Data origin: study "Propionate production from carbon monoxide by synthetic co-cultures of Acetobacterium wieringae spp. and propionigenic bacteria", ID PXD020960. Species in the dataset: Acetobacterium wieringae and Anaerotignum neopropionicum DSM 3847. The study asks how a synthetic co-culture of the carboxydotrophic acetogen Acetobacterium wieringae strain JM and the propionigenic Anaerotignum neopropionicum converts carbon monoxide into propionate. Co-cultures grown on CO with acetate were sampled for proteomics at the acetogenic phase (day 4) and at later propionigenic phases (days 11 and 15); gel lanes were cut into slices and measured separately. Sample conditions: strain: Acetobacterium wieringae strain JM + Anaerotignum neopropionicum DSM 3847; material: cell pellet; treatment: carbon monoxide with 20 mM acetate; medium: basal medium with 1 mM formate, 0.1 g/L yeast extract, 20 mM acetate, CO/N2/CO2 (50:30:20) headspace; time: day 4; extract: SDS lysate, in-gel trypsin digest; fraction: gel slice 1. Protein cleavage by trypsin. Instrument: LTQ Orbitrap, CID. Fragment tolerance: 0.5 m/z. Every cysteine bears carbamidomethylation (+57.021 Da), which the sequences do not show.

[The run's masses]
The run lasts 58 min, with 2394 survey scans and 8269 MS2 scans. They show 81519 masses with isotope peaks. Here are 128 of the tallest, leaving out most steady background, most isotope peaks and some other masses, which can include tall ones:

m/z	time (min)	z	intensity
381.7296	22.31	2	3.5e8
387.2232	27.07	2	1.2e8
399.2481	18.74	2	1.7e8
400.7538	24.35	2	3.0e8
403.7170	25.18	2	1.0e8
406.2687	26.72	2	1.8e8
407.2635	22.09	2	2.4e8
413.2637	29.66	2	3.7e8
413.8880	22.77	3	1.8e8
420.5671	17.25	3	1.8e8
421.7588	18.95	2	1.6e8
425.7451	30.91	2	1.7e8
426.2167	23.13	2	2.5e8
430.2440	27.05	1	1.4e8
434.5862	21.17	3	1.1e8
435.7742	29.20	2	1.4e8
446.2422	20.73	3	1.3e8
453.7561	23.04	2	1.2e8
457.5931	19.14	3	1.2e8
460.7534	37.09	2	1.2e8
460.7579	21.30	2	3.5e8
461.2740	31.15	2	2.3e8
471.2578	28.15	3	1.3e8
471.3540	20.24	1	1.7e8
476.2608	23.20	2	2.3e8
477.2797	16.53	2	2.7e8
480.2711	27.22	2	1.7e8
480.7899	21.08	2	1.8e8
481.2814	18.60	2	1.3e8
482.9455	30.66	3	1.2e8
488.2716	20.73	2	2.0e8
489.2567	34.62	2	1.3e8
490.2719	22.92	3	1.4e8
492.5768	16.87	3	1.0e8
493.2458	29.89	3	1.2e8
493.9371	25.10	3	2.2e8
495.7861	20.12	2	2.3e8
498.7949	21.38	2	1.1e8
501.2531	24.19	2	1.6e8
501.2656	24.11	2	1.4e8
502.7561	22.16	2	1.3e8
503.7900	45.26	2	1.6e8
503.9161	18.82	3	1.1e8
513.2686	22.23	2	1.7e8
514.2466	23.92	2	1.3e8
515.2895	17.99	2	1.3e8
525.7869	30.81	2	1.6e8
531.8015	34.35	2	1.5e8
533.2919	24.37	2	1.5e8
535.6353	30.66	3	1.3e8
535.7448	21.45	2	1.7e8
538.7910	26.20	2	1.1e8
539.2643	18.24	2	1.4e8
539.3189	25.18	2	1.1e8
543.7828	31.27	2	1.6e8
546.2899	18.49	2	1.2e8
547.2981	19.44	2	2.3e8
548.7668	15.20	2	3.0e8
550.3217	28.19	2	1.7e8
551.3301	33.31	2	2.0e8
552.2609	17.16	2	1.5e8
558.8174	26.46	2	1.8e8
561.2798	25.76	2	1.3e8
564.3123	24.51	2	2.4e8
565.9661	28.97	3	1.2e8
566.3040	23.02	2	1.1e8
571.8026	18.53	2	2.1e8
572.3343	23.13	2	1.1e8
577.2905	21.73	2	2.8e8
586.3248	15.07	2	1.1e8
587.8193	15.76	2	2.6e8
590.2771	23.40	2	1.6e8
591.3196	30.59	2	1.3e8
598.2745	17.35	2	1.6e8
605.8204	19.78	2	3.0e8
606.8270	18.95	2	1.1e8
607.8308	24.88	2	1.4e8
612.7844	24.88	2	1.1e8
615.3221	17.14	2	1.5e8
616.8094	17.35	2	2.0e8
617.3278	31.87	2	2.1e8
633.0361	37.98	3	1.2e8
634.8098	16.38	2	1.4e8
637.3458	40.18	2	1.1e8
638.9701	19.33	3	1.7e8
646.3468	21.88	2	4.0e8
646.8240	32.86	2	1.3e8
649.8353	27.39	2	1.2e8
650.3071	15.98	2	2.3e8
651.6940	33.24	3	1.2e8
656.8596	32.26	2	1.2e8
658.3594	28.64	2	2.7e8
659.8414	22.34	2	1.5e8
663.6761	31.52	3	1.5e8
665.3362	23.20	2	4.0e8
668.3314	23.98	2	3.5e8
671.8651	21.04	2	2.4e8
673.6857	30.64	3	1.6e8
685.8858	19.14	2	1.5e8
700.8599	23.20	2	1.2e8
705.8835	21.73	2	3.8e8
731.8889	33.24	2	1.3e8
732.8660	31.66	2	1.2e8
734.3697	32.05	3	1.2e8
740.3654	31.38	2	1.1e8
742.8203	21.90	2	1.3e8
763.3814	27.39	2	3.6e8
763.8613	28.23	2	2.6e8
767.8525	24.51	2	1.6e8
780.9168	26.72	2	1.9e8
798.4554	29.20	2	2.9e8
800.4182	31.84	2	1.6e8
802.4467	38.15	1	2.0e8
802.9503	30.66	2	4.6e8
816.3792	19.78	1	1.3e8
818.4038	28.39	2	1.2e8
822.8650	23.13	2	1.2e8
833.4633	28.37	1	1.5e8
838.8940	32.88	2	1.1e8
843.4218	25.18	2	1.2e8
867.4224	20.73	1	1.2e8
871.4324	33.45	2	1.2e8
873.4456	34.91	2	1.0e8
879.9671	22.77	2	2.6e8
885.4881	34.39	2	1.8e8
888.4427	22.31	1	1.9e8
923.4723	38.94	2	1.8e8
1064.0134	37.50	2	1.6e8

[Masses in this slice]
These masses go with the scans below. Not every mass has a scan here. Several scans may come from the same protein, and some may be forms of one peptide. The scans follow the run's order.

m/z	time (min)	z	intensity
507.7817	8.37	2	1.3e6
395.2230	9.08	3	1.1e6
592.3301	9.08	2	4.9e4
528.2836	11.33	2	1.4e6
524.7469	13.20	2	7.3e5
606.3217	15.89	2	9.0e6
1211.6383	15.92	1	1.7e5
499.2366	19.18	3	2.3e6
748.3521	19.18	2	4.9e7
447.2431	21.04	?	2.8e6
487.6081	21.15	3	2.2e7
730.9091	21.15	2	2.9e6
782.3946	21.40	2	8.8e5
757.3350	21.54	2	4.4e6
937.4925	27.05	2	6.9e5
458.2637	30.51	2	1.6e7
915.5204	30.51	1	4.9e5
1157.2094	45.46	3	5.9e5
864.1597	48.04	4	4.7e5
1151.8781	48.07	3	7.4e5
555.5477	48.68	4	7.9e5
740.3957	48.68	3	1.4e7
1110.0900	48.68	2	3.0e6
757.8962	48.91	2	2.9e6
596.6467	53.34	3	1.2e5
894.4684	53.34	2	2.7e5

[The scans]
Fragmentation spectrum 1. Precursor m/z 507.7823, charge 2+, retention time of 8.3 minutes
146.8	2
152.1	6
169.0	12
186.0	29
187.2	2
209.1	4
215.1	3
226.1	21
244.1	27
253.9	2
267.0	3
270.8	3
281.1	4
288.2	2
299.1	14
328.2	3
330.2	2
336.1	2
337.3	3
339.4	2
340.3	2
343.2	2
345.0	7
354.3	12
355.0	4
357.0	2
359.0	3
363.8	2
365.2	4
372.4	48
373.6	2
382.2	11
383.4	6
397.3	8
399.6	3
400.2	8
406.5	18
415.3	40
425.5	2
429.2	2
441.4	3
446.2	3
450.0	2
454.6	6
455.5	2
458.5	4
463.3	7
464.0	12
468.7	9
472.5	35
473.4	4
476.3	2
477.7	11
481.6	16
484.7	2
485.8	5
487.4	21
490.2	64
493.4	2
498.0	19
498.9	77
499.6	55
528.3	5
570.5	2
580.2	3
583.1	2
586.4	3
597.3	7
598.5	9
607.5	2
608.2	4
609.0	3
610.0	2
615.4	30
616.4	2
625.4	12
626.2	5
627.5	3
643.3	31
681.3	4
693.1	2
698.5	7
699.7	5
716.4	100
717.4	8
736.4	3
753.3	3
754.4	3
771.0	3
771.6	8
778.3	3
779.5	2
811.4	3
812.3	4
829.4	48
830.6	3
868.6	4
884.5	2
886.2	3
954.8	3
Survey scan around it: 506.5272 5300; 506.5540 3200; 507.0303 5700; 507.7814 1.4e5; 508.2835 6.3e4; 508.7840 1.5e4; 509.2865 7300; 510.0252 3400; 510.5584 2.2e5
Fragment matches: y6 at 716.4, precursor-H2O^2 at 498.9, precursor-NH3^2 at 499.6, y7 at 829.4, y3 at 372.4, y7^2 at 415.3, y8^2 at 472.5, b6 at 643.3, y5 at 615.4, b2 at 186.0, y2 at 244.1, y2-H2O at 226.1, y4 at 487.4, b3 at 299.1, y3-H2O at 354.3, b2-NH3 at 169.0, b4-H2O at 382.2, b4 at 400.2, y6 13C at 717.4, y5-H2O at 597.3, b5 at 528.3, b3-H2O at 281.1, y7-H2O at 811.4, y7 13C at 830.6, b7-NH3 at 754.4, b7-H2O at 753.3, y5 13C at 616.4
Call: ANLTQDKPK
ID confidence: confident
From: Pyruvate:ferredoxin oxidoreductase (nifJ_3, A0A136WEC6, Anaerotignum neopropionicum)

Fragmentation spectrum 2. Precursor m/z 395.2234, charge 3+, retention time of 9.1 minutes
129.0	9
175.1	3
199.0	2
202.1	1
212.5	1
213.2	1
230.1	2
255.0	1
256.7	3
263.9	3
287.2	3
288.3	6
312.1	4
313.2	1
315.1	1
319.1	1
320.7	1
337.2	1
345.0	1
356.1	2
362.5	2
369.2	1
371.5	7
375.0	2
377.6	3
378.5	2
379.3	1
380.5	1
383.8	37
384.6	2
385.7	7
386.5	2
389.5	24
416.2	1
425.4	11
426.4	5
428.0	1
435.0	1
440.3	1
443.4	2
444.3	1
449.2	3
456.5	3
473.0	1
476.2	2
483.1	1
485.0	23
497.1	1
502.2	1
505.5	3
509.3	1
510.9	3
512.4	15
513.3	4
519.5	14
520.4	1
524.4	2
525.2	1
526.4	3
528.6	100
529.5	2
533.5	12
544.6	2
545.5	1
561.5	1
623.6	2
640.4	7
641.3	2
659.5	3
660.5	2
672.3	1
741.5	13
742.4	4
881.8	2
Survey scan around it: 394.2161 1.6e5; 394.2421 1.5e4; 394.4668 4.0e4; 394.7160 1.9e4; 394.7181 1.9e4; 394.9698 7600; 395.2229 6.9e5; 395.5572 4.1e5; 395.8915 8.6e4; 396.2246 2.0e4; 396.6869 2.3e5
Fragment matches: y10^2 at 528.6, precursor-H2O^3 at 389.5, y9^2 at 485.0, y4 at 512.4, y10-H2O^2 at 519.5, y6 at 741.5, y3 at 425.4, y5 at 640.4, y2 at 288.3, y4 13C at 513.3, y1 at 175.1, y4^2 at 256.7, y8^2 at 456.5, b10^2 at 505.5, b6-H2O at 526.4, b5 at 443.4, y5 13C at 641.3
Call: KSGGITQSHLR
ID confidence: probable
Also possible: KSGGLTQSHLR (unlikely)
Leucine and isoleucine cannot be told apart here.
From: Pyruvate:ferredoxin oxidoreductase (nifJ_3, A0A136WEC6, Anaerotignum neopropionicum)

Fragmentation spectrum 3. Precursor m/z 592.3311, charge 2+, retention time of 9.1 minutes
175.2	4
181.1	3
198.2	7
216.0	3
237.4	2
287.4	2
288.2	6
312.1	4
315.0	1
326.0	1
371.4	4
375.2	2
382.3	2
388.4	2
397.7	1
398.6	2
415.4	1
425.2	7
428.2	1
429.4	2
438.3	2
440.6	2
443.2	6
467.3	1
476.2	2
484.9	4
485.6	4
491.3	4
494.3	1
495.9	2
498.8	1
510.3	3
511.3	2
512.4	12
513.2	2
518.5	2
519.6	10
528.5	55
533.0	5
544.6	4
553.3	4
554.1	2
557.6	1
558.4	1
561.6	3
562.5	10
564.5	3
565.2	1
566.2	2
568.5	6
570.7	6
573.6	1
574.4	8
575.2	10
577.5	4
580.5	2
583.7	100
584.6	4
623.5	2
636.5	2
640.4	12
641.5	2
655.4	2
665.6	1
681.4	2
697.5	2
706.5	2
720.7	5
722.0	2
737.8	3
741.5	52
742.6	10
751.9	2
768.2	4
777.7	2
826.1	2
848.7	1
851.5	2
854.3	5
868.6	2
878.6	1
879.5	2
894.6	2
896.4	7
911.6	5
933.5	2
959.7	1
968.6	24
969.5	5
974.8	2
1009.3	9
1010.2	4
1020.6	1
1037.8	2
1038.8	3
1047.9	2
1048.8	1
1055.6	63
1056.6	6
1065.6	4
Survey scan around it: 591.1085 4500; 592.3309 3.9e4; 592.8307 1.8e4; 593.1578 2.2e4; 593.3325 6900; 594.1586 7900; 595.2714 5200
Same neutral mass as scan 2, in a different charge state and at about the same time. Recurring here: scan 2's b5, y1, y2, y4, y5, y6 and y10^2.
Fragment matches: precursor-H2O^2 at 583.7, y10 at 1055.6, y10^2 at 528.5, y6 at 741.5, y9 at 968.6, y5 at 640.4, y4 at 512.4, y10-H2O^2 at 519.6, y6 13C at 742.6, b10 at 1009.3, b9 at 896.4, b2-H2O at 198.2, y10 13C at 1056.6, b5 at 443.2, y2 at 288.2, y9 13C at 969.5, y8 at 911.6, b4-H2O at 312.1, b10 13C at 1010.2, y1 at 175.2, b2 at 216.0, b9-NH3 at 879.5, y5 13C at 641.5
Call: KSGGITQSHLR
ID confidence: probable
Also possible: KSGGLTQSHLR (unlikely)
Leucine and isoleucine cannot be told apart here.
From: Pyruvate:ferredoxin oxidoreductase (nifJ_3, A0A136WEC6, Anaerotignum neopropionicum)

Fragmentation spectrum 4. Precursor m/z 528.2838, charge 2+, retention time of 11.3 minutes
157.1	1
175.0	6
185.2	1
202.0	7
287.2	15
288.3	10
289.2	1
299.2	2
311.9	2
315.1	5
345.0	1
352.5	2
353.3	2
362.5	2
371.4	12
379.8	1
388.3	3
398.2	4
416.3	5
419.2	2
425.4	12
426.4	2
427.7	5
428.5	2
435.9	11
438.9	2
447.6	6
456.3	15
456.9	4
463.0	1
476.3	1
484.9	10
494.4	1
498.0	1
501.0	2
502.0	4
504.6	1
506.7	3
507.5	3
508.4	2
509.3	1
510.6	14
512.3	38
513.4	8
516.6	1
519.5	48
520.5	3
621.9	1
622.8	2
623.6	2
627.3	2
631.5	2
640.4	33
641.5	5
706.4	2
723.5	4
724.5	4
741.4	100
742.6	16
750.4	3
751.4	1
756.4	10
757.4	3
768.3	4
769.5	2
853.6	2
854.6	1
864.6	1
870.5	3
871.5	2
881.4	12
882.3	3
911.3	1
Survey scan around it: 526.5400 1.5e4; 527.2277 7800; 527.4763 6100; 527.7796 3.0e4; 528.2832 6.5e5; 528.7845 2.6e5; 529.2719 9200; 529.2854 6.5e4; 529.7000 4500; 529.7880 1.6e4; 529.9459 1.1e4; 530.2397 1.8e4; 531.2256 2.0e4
Against scan 3, this peptide measures about 128.09 Da lighter. Recurring here: that scan's y1, y4, y5 and y6. Moved by the same mass: that scan's b5 to 315.1 (b4 here), b9 to 768.3 (b8 here), b10 to 881.4 (b9 here).
Fragment matches: y6 at 741.4, precursor-H2O^2 at 519.5, y4 at 512.3, y5 at 640.4, y6 13C at 742.6, y8^2 at 456.3, a4 at 287.2, y6^2 at 371.4, y3 at 425.4, b9 at 881.4, y9^2 at 484.9, y4 13C at 513.4, b3 at 202.0, y1 at 175.0, b4 at 315.1, y5 13C at 641.5, y7^2 at 427.7, b5 at 416.3, b8 at 768.3, b5-H2O at 398.2, b8-H2O at 750.4, b9 13C at 882.3, b8 13C at 769.5, y3 13C at 426.4, b8-H2O 13C at 751.4
Call: SGGITQSHLR
ID confidence: probable
Also possible: SGGLTQSHLR (unlikely)
Leucine and isoleucine cannot be told apart here.
From: Pyruvate:ferredoxin oxidoreductase (nifJ_3, A0A136WEC6, Anaerotignum neopropionicum)

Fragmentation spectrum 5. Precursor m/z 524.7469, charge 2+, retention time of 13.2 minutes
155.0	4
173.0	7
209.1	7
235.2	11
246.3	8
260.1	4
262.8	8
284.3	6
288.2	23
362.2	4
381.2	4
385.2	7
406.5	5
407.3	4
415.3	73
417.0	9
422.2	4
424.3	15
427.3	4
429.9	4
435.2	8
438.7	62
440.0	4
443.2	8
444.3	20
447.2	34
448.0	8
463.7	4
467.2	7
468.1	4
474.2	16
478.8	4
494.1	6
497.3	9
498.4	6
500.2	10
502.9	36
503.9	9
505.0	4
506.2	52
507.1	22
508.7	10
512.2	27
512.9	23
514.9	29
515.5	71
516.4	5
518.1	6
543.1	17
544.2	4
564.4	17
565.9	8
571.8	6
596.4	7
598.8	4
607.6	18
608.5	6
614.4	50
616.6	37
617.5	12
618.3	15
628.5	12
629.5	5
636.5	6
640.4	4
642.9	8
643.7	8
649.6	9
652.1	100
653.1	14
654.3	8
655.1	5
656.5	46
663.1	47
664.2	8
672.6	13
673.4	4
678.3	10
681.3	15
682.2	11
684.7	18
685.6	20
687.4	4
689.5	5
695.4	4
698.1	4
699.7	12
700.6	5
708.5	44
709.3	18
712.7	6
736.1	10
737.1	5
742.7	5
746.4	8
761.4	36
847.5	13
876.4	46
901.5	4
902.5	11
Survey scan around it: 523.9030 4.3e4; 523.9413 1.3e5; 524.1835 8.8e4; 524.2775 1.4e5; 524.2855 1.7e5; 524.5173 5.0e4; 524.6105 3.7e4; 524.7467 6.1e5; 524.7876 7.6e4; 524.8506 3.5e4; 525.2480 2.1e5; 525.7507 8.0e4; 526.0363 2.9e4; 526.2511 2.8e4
Fragment matches: precursor-H2O^2 at 515.5, y7^2 at 438.7, y5 at 614.4, y7 at 876.4, y6 at 761.4, b3 at 288.2, y3 at 444.3, y8^2 at 474.2, b8 at 902.5, b4 at 435.2, b2 at 173.0, y2 at 284.3, a3 at 260.1, y3-NH3 at 427.3
Call: TADFVACHK
ID confidence: confident
From: Pyruvate:ferredoxin oxidoreductase (nifJ_3, A0A136WEC6, Anaerotignum neopropionicum)

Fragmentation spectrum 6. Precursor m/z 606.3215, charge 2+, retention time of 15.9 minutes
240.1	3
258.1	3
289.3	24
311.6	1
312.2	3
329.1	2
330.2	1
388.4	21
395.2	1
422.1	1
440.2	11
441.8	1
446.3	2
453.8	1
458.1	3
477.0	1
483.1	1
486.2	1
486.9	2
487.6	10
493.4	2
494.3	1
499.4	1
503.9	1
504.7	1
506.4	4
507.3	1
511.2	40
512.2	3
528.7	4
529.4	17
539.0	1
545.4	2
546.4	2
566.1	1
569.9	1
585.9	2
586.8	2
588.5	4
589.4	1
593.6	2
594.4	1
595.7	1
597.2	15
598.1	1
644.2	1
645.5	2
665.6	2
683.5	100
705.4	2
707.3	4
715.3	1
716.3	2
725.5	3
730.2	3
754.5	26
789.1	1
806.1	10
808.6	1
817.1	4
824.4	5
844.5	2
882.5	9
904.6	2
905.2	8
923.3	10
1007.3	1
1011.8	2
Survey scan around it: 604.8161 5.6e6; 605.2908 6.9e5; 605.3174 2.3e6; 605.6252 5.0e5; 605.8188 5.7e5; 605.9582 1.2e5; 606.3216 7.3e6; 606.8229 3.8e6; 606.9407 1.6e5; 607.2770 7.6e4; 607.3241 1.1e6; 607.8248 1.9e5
Fragment matches: y7 at 683.5, b5-H2O at 511.2, y8 at 754.5, y3 at 289.3, y4 at 388.4, b5 at 529.4, precursor-H2O^2 at 597.2, b4-H2O at 440.2, y5 at 487.6, b9 at 923.3, y9 at 882.5, b8 at 824.4, y10^2 at 506.4, b7-H2O at 707.3, b7 at 725.5, b4 at 458.1, b3-H2O at 312.2
Call: EAEQAPVVVGGR
ID confidence: confident
From: Pyruvate:ferredoxin oxidoreductase (nifJ_3, A0A136WEC6, Anaerotignum neopropionicum)

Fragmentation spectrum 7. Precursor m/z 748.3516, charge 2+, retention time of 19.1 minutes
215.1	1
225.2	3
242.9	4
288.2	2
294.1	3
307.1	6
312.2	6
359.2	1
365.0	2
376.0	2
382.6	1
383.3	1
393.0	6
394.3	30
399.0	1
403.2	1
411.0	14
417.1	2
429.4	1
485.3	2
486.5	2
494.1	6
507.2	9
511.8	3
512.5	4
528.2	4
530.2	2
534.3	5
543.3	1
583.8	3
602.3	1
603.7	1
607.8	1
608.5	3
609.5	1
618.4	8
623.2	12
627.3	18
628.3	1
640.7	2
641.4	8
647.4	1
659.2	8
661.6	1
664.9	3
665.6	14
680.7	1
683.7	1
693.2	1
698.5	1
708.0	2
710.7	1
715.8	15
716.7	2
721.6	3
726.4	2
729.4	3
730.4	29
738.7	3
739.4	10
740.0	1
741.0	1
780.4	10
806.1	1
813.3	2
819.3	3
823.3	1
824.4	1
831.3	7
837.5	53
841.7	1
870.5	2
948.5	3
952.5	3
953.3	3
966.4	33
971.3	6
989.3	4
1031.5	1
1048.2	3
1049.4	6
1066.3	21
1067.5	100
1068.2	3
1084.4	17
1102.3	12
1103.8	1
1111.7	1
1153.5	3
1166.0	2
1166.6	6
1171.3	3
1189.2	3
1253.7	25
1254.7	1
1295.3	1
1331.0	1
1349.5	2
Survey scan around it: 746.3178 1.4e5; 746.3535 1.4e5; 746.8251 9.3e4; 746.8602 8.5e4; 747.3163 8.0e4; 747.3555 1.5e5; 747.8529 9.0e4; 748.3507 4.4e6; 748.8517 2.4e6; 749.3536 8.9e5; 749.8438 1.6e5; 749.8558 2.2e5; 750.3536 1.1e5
Fragment matches: y10 at 1067.5, y8 at 837.5, y9 at 966.4, y3 at 394.3, y12 at 1253.7, y12^2 at 627.3, b11-H2O at 1084.4, y6 at 665.6, b11 at 1102.3, precursor-H2O^2 at 739.4, y7 at 780.4, y4 at 507.2, b6-H2O at 641.4, b6 at 659.2, b8 at 831.3, y11 at 1166.6, b3-H2O at 312.2, y10-H2O at 1049.4, y2 at 307.1, y10^2 at 534.3, b5-H2O at 512.5, b10 at 989.3, y5 at 608.5, y8-H2O at 819.3, y9-H2O at 948.5, b2-H2O at 225.2, y11^2 at 583.8, b5 at 530.2, b13 at 1349.5, y5 13C at 609.5, y12 13C at 1254.7
Call: EISVTEGDGTISCK
ID confidence: confident
From: Pyruvate:ferredoxin oxidoreductase (nifJ_3, A0A136WEC6, Anaerotignum neopropionicum)

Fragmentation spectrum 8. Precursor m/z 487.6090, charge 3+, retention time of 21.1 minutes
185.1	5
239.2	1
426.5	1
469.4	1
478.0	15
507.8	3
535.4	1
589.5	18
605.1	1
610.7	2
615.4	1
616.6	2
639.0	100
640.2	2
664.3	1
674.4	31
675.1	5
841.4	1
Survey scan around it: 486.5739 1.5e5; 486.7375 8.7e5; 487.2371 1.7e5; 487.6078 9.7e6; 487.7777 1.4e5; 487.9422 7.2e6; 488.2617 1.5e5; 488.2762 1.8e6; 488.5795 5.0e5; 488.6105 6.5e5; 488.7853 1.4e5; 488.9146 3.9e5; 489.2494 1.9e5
Fragment matches: y11^2 at 639.0, y12^2 at 674.4, y10^2 at 589.5, b2 at 185.1, y9^2 at 507.8
Call: IAVYANLTQDKPK
ID confidence: probable
From: Pyruvate:ferredoxin oxidoreductase (nifJ_3, A0A136WEC6, Anaerotignum neopropionicum)

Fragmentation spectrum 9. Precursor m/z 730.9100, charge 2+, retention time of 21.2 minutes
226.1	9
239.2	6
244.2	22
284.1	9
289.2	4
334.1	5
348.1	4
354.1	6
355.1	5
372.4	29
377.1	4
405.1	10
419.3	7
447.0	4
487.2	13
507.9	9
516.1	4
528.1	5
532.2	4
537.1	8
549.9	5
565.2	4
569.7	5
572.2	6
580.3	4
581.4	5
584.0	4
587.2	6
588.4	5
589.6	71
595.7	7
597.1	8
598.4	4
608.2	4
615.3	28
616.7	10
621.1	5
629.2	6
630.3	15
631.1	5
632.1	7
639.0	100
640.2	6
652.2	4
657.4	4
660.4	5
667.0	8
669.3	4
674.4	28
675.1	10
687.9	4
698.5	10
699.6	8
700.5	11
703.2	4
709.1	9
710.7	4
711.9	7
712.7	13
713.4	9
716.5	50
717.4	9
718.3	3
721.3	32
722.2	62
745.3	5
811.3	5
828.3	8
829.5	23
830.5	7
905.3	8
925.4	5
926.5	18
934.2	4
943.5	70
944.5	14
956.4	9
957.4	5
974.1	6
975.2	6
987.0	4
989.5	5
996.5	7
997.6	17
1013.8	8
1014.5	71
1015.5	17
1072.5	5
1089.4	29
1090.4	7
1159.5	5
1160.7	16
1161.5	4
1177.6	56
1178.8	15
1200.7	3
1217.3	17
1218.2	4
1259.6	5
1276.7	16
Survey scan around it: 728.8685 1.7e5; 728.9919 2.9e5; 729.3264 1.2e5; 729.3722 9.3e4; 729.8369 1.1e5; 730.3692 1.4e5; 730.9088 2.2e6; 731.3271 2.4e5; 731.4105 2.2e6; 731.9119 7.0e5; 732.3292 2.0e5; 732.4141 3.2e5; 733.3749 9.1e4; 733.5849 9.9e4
Same neutral mass as scan 8, at another charge and at about the same time. Shared peaks include that scan's y9^2, y10^2, y11^2 and y12^2.
Fragment matches: y11^2 at 639.0, y9 at 1014.5, y10^2 at 589.6, y8 at 943.5, precursor-H2O^2 at 722.2, y10 at 1177.6, y6 at 716.5, y3 at 372.4, y12^2 at 674.4, y5 at 615.3, y7 at 829.5, y2 at 244.2, y8-NH3 at 926.5, y9-NH3 at 997.6, y9 13C at 1015.5, y10-NH3 at 1160.7, y11 at 1276.7, y10 13C at 1178.8, y8 13C at 944.5, y4 at 487.2, y2-H2O at 226.1, b3 at 284.1, y9^2 at 507.9, y6 13C at 717.4, y9-H2O at 996.5, y7 13C at 830.5, a4 at 419.3, b7 at 745.3, y11-NH3 at 1259.6, y10-H2O at 1159.5, b10-NH3 at 1072.5, y10-NH3 13C at 1161.5, b11-NH3 at 1200.7
Call: IAVYANLTQDKPK
ID confidence: confident
From: Pyruvate:ferredoxin oxidoreductase (nifJ_3, A0A136WEC6, Anaerotignum neopropionicum)

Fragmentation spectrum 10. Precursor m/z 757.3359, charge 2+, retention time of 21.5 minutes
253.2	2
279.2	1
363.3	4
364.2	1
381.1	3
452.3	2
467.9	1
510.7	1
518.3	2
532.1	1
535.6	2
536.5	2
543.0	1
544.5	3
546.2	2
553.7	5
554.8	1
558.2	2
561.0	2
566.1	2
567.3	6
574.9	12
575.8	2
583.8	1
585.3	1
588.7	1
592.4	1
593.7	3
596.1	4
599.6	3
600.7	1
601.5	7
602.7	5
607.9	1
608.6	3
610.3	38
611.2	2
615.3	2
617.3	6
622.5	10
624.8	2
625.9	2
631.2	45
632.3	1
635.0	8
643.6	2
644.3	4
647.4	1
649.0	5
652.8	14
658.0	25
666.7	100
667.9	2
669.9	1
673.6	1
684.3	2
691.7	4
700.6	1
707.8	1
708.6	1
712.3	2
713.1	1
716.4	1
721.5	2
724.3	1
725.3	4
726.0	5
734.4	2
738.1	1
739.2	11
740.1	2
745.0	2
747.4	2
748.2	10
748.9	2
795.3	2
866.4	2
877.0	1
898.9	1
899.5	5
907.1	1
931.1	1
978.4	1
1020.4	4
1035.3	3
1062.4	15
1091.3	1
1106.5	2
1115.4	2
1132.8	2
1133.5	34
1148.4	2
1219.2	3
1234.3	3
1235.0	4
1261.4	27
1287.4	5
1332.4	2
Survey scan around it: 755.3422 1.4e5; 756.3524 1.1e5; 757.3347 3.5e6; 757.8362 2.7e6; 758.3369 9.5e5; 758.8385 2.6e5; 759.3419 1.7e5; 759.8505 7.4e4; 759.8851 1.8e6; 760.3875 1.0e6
Fragment matches: b12^2 at 666.7, b11^2 at 631.2, b10 at 1133.5, b11 at 1261.4, b12-H2O^2 at 658.0, b9 at 1062.4, precursor-H2O^2 at 748.2, b8 at 899.5, y11 at 1287.4, y11^2 at 644.3, y2 at 253.2, y4 at 452.3, b7-H2O at 734.4
Call: IIGDHTDM(+15.99)YAQAY
ID confidence: confident
From: Pyruvate:ferredoxin oxidoreductase (nifJ_3, A0A136WEC6, Anaerotignum neopropionicum)

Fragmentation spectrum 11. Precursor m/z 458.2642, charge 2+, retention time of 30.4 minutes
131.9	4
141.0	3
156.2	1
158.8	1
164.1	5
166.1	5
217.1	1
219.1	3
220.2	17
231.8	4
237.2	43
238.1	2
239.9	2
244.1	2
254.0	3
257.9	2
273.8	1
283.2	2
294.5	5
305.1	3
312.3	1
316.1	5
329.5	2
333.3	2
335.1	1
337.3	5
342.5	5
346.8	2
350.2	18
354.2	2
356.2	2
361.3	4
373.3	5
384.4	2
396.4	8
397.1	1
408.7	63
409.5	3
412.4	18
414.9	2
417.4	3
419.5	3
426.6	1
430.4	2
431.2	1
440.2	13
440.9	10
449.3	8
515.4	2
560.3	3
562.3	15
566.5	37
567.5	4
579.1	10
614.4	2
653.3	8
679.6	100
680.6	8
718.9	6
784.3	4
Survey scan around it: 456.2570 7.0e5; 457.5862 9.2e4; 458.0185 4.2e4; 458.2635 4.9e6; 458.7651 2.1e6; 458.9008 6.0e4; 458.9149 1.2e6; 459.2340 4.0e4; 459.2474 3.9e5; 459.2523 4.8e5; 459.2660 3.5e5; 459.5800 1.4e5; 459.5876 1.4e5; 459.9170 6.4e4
Fragment matches: y5 at 679.6, y6^2 at 408.7, b2 at 237.2, y4 at 566.5, b3 at 350.2, b2-NH3 at 220.2, precursor-H2O^2 at 449.3, b5 at 653.3, y5 13C at 680.6, y1 at 166.1, y4 13C at 567.5, b2-H2O at 219.1
Call: VHLFRPF
ID confidence: confident
From: Pyruvate:ferredoxin oxidoreductase (nifJ_3, A0A136WEC6, Anaerotignum neopropionicum)

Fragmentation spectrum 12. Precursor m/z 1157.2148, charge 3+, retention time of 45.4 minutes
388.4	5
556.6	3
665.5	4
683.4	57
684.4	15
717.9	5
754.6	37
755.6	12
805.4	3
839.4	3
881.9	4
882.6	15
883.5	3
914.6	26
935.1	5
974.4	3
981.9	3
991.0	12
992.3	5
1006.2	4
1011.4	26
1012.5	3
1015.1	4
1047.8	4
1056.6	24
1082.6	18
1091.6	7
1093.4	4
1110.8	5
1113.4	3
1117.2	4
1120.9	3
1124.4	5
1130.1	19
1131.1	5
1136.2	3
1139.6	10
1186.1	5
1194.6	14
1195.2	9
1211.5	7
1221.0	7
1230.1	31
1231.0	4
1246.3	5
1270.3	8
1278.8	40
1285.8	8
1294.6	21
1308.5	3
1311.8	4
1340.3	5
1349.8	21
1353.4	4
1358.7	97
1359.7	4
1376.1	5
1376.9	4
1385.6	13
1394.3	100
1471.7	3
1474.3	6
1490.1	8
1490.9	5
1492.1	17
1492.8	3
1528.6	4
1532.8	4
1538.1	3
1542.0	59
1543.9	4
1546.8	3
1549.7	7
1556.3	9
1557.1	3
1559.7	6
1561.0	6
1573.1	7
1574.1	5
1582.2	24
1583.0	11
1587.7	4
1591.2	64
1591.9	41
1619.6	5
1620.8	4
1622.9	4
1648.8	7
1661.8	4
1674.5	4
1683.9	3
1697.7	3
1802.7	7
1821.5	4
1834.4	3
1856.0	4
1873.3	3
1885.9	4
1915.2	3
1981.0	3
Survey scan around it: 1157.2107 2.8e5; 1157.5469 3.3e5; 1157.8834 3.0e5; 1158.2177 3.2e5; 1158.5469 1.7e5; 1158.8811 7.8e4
Relative to scan 6, this peptide measures about 2257.99 Da heavier. Shared peaks include that scan's y4, y7, y8 and y9.
Fragment matches: b25^2 at 1394.3, y13 at 1358.7, b29^2 at 1591.2, b28^2 at 1542.0, y7 at 683.4, y23^2 at 1278.8, y8 at 754.6, y22^2 or b22^2 at 1230.1, b9 at 914.6, b10 or y10 at 1011.4, b19^2 at 1056.6, b29-H2O^2 at 1582.2, b24-H2O^2 at 1349.8, b23^2 at 1294.6, b20^2 at 1130.1, y11 at 1082.6, b27^2 at 1492.1, y7 13C at 684.4, y9 at 882.6, b21^2 or y12-NH3 at 1194.6, b25-NH3^2 or b25-H2O^2 at 1385.6, b18^2 at 991.0, y8 13C at 755.6, y29^2 at 1556.3, b23-H2O^2 at 1285.8, b14 at 1549.7, b15 at 1648.8, y15 at 1561.0, b11 at 1124.4, y4 at 388.4, b13^2 at 717.9, y13 13C at 1359.7, y16 at 1661.8, y7-H2O at 665.5, y14-H2O at 1471.7, y9 13C at 883.5, b18 at 1981.0
Call: TKEPGSQGEPLYM(+15.99)DVCTAMFEAEQAPVVVGGR
ID confidence: confident
From: Pyruvate:ferredoxin oxidoreductase (nifJ_3, A0A136WEC6, Anaerotignum neopropionicum)

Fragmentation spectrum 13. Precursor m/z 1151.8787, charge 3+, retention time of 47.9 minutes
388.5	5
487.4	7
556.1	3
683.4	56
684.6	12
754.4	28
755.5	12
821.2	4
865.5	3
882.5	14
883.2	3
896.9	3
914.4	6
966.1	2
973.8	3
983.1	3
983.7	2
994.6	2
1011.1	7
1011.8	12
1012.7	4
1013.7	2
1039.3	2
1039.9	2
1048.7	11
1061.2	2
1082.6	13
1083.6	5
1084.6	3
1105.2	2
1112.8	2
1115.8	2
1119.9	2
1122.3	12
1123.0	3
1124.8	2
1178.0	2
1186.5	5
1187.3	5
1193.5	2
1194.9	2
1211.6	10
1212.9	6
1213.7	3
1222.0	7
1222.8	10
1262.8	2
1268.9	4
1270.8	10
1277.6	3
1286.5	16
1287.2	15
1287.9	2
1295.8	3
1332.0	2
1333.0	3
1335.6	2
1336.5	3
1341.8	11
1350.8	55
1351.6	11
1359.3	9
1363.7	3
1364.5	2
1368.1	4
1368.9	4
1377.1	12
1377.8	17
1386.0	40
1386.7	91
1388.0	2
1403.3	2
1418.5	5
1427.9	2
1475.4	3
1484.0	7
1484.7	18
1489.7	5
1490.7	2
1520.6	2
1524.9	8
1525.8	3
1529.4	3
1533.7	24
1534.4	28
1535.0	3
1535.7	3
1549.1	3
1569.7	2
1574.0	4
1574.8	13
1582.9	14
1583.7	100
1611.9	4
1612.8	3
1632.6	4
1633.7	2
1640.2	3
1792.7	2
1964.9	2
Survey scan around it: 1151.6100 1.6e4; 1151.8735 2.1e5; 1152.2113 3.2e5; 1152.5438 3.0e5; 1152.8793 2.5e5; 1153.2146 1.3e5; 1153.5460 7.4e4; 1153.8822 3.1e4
Relative to scan 12, this peptide measures about 16.01 Da lighter. The peaks in common include that scan's b9, y7, y8, y9 and y11. Moved by the same mass, divided by the ion's charge: scan 12's b18 to 1964.9, b18^2 to 983.1, b19^2 to 1048.7, b20^2 to 1122.3, b23^2 to 1286.5.
Fragment matches: b29^2 at 1583.7, y7 at 683.4, b24^2 at 1350.8, b25^2 at 1386.0, y8 at 754.4, b14 or b28^2 at 1533.7, b23^2 at 1286.5, y9 at 882.5, y11 at 1082.6, b25-H2O^2 at 1377.1, y7 13C at 684.6, y8 13C at 755.5, b20^2 at 1122.3, b19^2 at 1048.7, y23^2 at 1270.8, y12 at 1211.6, y5 at 487.4, b9 at 914.4, y11 13C at 1083.6, b21^2 at 1186.5, y14 at 1489.7, b30^2 at 1611.9, b18^2 at 983.1, b23-H2O^2 at 1277.6, y9-NH3 at 865.5, b31^2 at 1640.2, y25^2 at 1363.7, b16^2 at 896.9, y12-H2O at 1193.5, y26^2 at 1427.9, b16 at 1792.7, b18 at 1964.9
Call: TKEPGSQGEPLYMDVCTAMFEAEQAPVVVGGR
ID confidence: confident
From: Pyruvate:ferredoxin oxidoreductase (nifJ_3, A0A136WEC6, Anaerotignum neopropionicum)

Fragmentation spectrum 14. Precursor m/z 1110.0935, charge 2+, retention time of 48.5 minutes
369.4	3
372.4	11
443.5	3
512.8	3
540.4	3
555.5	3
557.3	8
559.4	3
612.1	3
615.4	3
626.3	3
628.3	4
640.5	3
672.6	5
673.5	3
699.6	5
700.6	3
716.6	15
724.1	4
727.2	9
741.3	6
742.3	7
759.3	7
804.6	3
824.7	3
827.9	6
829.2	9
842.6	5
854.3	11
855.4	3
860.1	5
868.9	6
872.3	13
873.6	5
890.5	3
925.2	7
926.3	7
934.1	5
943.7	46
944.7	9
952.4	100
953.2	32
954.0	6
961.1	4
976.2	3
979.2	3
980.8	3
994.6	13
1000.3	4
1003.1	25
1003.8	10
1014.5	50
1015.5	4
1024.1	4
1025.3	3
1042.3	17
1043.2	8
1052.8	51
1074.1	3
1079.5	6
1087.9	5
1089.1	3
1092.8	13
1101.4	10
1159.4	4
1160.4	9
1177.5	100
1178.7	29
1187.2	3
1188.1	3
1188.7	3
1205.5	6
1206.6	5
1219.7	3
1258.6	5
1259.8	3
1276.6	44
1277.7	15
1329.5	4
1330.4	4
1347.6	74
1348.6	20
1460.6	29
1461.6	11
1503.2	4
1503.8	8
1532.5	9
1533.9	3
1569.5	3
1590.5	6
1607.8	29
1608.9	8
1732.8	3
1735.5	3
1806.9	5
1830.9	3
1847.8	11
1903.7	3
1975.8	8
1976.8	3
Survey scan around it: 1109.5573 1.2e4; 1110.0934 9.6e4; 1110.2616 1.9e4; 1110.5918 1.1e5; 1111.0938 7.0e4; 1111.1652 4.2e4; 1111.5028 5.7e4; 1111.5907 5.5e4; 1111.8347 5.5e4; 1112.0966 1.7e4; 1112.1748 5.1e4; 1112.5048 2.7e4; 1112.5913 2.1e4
Against scan 9, the neutral mass is about 758.37 Da heavier. Shared peaks include scan 9's y7, y9, y10 and y11. Moved by the same mass: scan 9's b7 to 1503.8 (b14 here).
Fragment matches: y17^2 at 952.4, y10 at 1177.5, y12 at 1347.6, y19^2 at 1052.8, y9 at 1014.5, y11 at 1276.6, y14 at 1607.8, y13 at 1460.6, y18^2 at 1003.1, y12 13C at 1348.6, y11 13C at 1277.7, b8 at 872.3, b17 at 1847.8, y13 13C at 1461.6, b8-H2O at 854.3, y10-NH3 at 1160.4, y7 at 829.2, b18 at 1975.8, y14 13C at 1608.9, b14 at 1503.8, b7 at 759.3, b7-NH3 at 742.3, b7-H2O at 741.3, b11 at 1205.5, y16 at 1806.9, b11 13C at 1206.6, y9 13C at 1015.5, b6 at 612.1, b18 13C at 1976.8, b16 at 1732.8
Call: DVTPAQFIAVYANLTQDKPK
ID confidence: confident
From: Pyruvate:ferredoxin oxidoreductase (nifJ_3, A0A136WEC6, Anaerotignum neopropionicum)

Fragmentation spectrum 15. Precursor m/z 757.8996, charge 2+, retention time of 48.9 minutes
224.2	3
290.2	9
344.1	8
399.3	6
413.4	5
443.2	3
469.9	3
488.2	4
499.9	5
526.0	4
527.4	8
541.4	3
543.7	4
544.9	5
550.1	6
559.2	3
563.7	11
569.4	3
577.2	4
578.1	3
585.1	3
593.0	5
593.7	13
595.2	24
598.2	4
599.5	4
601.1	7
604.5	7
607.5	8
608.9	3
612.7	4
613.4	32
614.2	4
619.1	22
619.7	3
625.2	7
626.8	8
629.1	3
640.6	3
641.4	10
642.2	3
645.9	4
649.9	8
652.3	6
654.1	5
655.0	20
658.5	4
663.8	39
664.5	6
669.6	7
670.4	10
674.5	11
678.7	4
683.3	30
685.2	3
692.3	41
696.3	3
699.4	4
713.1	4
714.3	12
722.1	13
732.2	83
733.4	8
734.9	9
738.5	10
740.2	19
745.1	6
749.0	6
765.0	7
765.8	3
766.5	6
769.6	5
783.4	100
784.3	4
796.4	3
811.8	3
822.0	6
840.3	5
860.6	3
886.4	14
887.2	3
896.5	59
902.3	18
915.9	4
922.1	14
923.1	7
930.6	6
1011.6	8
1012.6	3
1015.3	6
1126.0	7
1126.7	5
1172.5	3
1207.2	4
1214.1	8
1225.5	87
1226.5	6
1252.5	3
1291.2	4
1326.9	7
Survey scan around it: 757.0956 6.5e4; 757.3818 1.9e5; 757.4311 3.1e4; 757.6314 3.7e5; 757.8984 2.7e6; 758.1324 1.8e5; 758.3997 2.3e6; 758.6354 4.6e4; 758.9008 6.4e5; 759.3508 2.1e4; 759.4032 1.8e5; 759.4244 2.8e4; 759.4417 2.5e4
Fragment matches: b7 at 783.4, b11 at 1225.5, y7 at 732.2, b8 at 896.5, b13^2 at 692.3, b12^2 at 663.8, b5 at 613.4, b5-H2O at 595.2, y6 at 619.1, y9 at 902.3, y7-H2O at 714.3, b10^2 at 563.7, b6 at 670.4, y3 at 290.2, b9 at 1011.6, b6-H2O at 652.3, b11 13C at 1226.5, b7 13C at 784.3, b5 13C at 614.2, b9 13C at 1012.6, a2 at 224.2
Call: NHFTIGIIDDVTGL
ID confidence: confident
From: Pyruvate:ferredoxin oxidoreductase (nifJ_3, A0A136WEC6, Anaerotignum neopropionicum)

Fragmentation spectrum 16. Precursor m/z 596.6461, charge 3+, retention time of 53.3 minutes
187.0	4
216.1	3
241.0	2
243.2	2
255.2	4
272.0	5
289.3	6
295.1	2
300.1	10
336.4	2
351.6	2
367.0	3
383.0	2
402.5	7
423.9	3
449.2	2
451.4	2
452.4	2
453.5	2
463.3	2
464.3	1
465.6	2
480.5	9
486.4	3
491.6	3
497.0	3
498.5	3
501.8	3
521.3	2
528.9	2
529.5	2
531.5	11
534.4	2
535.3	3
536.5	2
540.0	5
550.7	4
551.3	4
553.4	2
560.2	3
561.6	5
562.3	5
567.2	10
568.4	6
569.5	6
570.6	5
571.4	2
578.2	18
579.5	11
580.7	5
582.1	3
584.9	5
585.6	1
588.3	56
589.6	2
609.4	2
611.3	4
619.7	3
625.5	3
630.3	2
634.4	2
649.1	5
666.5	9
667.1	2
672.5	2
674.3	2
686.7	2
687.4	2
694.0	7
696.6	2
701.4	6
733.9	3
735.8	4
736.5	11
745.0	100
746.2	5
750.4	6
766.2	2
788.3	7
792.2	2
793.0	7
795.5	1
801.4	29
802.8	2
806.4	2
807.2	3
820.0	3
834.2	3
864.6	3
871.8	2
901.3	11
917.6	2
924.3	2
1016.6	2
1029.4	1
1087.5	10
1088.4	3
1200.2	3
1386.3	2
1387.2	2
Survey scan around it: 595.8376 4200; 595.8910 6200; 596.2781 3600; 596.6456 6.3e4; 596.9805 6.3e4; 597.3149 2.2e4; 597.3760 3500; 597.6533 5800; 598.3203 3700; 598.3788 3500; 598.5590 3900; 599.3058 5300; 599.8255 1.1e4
Fragment matches: y13^2 at 745.0, y5 at 588.3, y14^2 at 801.4, y4 at 531.5, b10 at 1087.5, b3 at 300.1, b6 at 567.2, b7 at 666.5, b13^2 at 694.0, y3 at 402.5, b14^2 at 750.4, y2 at 289.3, y6 at 701.4, y10^2 at 611.3, b2 at 187.0, b10 13C at 1088.4, y7 at 864.6, y12^2 at 696.6, b8 at 795.5
Call: DALPAVVEEYLGEINR
ID confidence: confident
From: Pyruvate:ferredoxin oxidoreductase (nifJ_3, A0A136WEC6, Anaerotignum neopropionicum)

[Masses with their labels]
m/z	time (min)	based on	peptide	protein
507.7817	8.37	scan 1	ANLTQDKPK	Pyruvate:ferredoxin oxidoreductase (A0A136WEC6)
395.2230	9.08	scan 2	KSGGITQSHLR	Pyruvate:ferredoxin oxidoreductase (A0A136WEC6)
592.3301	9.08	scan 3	KSGGITQSHLR	Pyruvate:ferredoxin oxidoreductase (A0A136WEC6)
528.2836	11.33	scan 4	SGGITQSHLR	Pyruvate:ferredoxin oxidoreductase (A0A136WEC6)
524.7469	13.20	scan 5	TADFVACHK	Pyruvate:ferredoxin oxidoreductase (A0A136WEC6)
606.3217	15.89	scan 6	EAEQAPVVVGGR	Pyruvate:ferredoxin oxidoreductase (A0A136WEC6)
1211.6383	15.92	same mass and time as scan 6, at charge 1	EAEQAPVVVGGR	Pyruvate:ferredoxin oxidoreductase (A0A136WEC6)
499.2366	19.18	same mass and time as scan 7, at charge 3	EISVTEGDGTISCK	Pyruvate:ferredoxin oxidoreductase (A0A136WEC6)
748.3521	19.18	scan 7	EISVTEGDGTISCK	Pyruvate:ferredoxin oxidoreductase (A0A136WEC6)
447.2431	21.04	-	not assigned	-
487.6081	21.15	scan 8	IAVYANLTQDKPK	Pyruvate:ferredoxin oxidoreductase (A0A136WEC6)
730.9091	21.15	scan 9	IAVYANLTQDKPK	Pyruvate:ferredoxin oxidoreductase (A0A136WEC6)
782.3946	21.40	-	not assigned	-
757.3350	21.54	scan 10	IIGDHTDM(+15.99)YAQAY	Pyruvate:ferredoxin oxidoreductase (A0A136WEC6)
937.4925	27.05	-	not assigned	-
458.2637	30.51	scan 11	VHLFRPF	Pyruvate:ferredoxin oxidoreductase (A0A136WEC6)
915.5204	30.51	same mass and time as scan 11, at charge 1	VHLFRPF	Pyruvate:ferredoxin oxidoreductase (A0A136WEC6)
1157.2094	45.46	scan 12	TKEPGSQGEPLYM(+15.99)DVCTAMFEAEQAPVVVGGR	Pyruvate:ferredoxin oxidoreductase (A0A136WEC6)
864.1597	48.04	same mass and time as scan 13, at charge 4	TKEPGSQGEPLYMDVCTAMFEAEQAPVVVGGR	Pyruvate:ferredoxin oxidoreductase (A0A136WEC6)
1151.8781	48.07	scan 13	TKEPGSQGEPLYMDVCTAMFEAEQAPVVVGGR	Pyruvate:ferredoxin oxidoreductase (A0A136WEC6)
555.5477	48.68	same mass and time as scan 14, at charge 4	DVTPAQFIAVYANLTQDKPK	Pyruvate:ferredoxin oxidoreductase (A0A136WEC6)
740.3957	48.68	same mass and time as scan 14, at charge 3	DVTPAQFIAVYANLTQDKPK	Pyruvate:ferredoxin oxidoreductase (A0A136WEC6)
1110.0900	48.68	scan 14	DVTPAQFIAVYANLTQDKPK	Pyruvate:ferredoxin oxidoreductase (A0A136WEC6)
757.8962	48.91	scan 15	NHFTIGIIDDVTGL	Pyruvate:ferredoxin oxidoreductase (A0A136WEC6)
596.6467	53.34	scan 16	DALPAVVEEYLGEINR	Pyruvate:ferredoxin oxidoreductase (A0A136WEC6)
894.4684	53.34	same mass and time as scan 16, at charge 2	DALPAVVEEYLGEINR	Pyruvate:ferredoxin oxidoreductase (A0A136WEC6)

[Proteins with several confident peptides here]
- Scans 1, 2, 3, 4, 5, 6, 7, 8, 9, 10, 11, 12, 13, 14, 15 and 16: 13 peptides of Pyruvate:ferredoxin oxidoreductase (nifJ_3, A0A136WEC6, Anaerotignum neopropionicum). These scans cover residues 237-252, 302-308, 330-361, 368-401, 408-421, 440-452, 459-469 and 483-491 of its 1175 residues.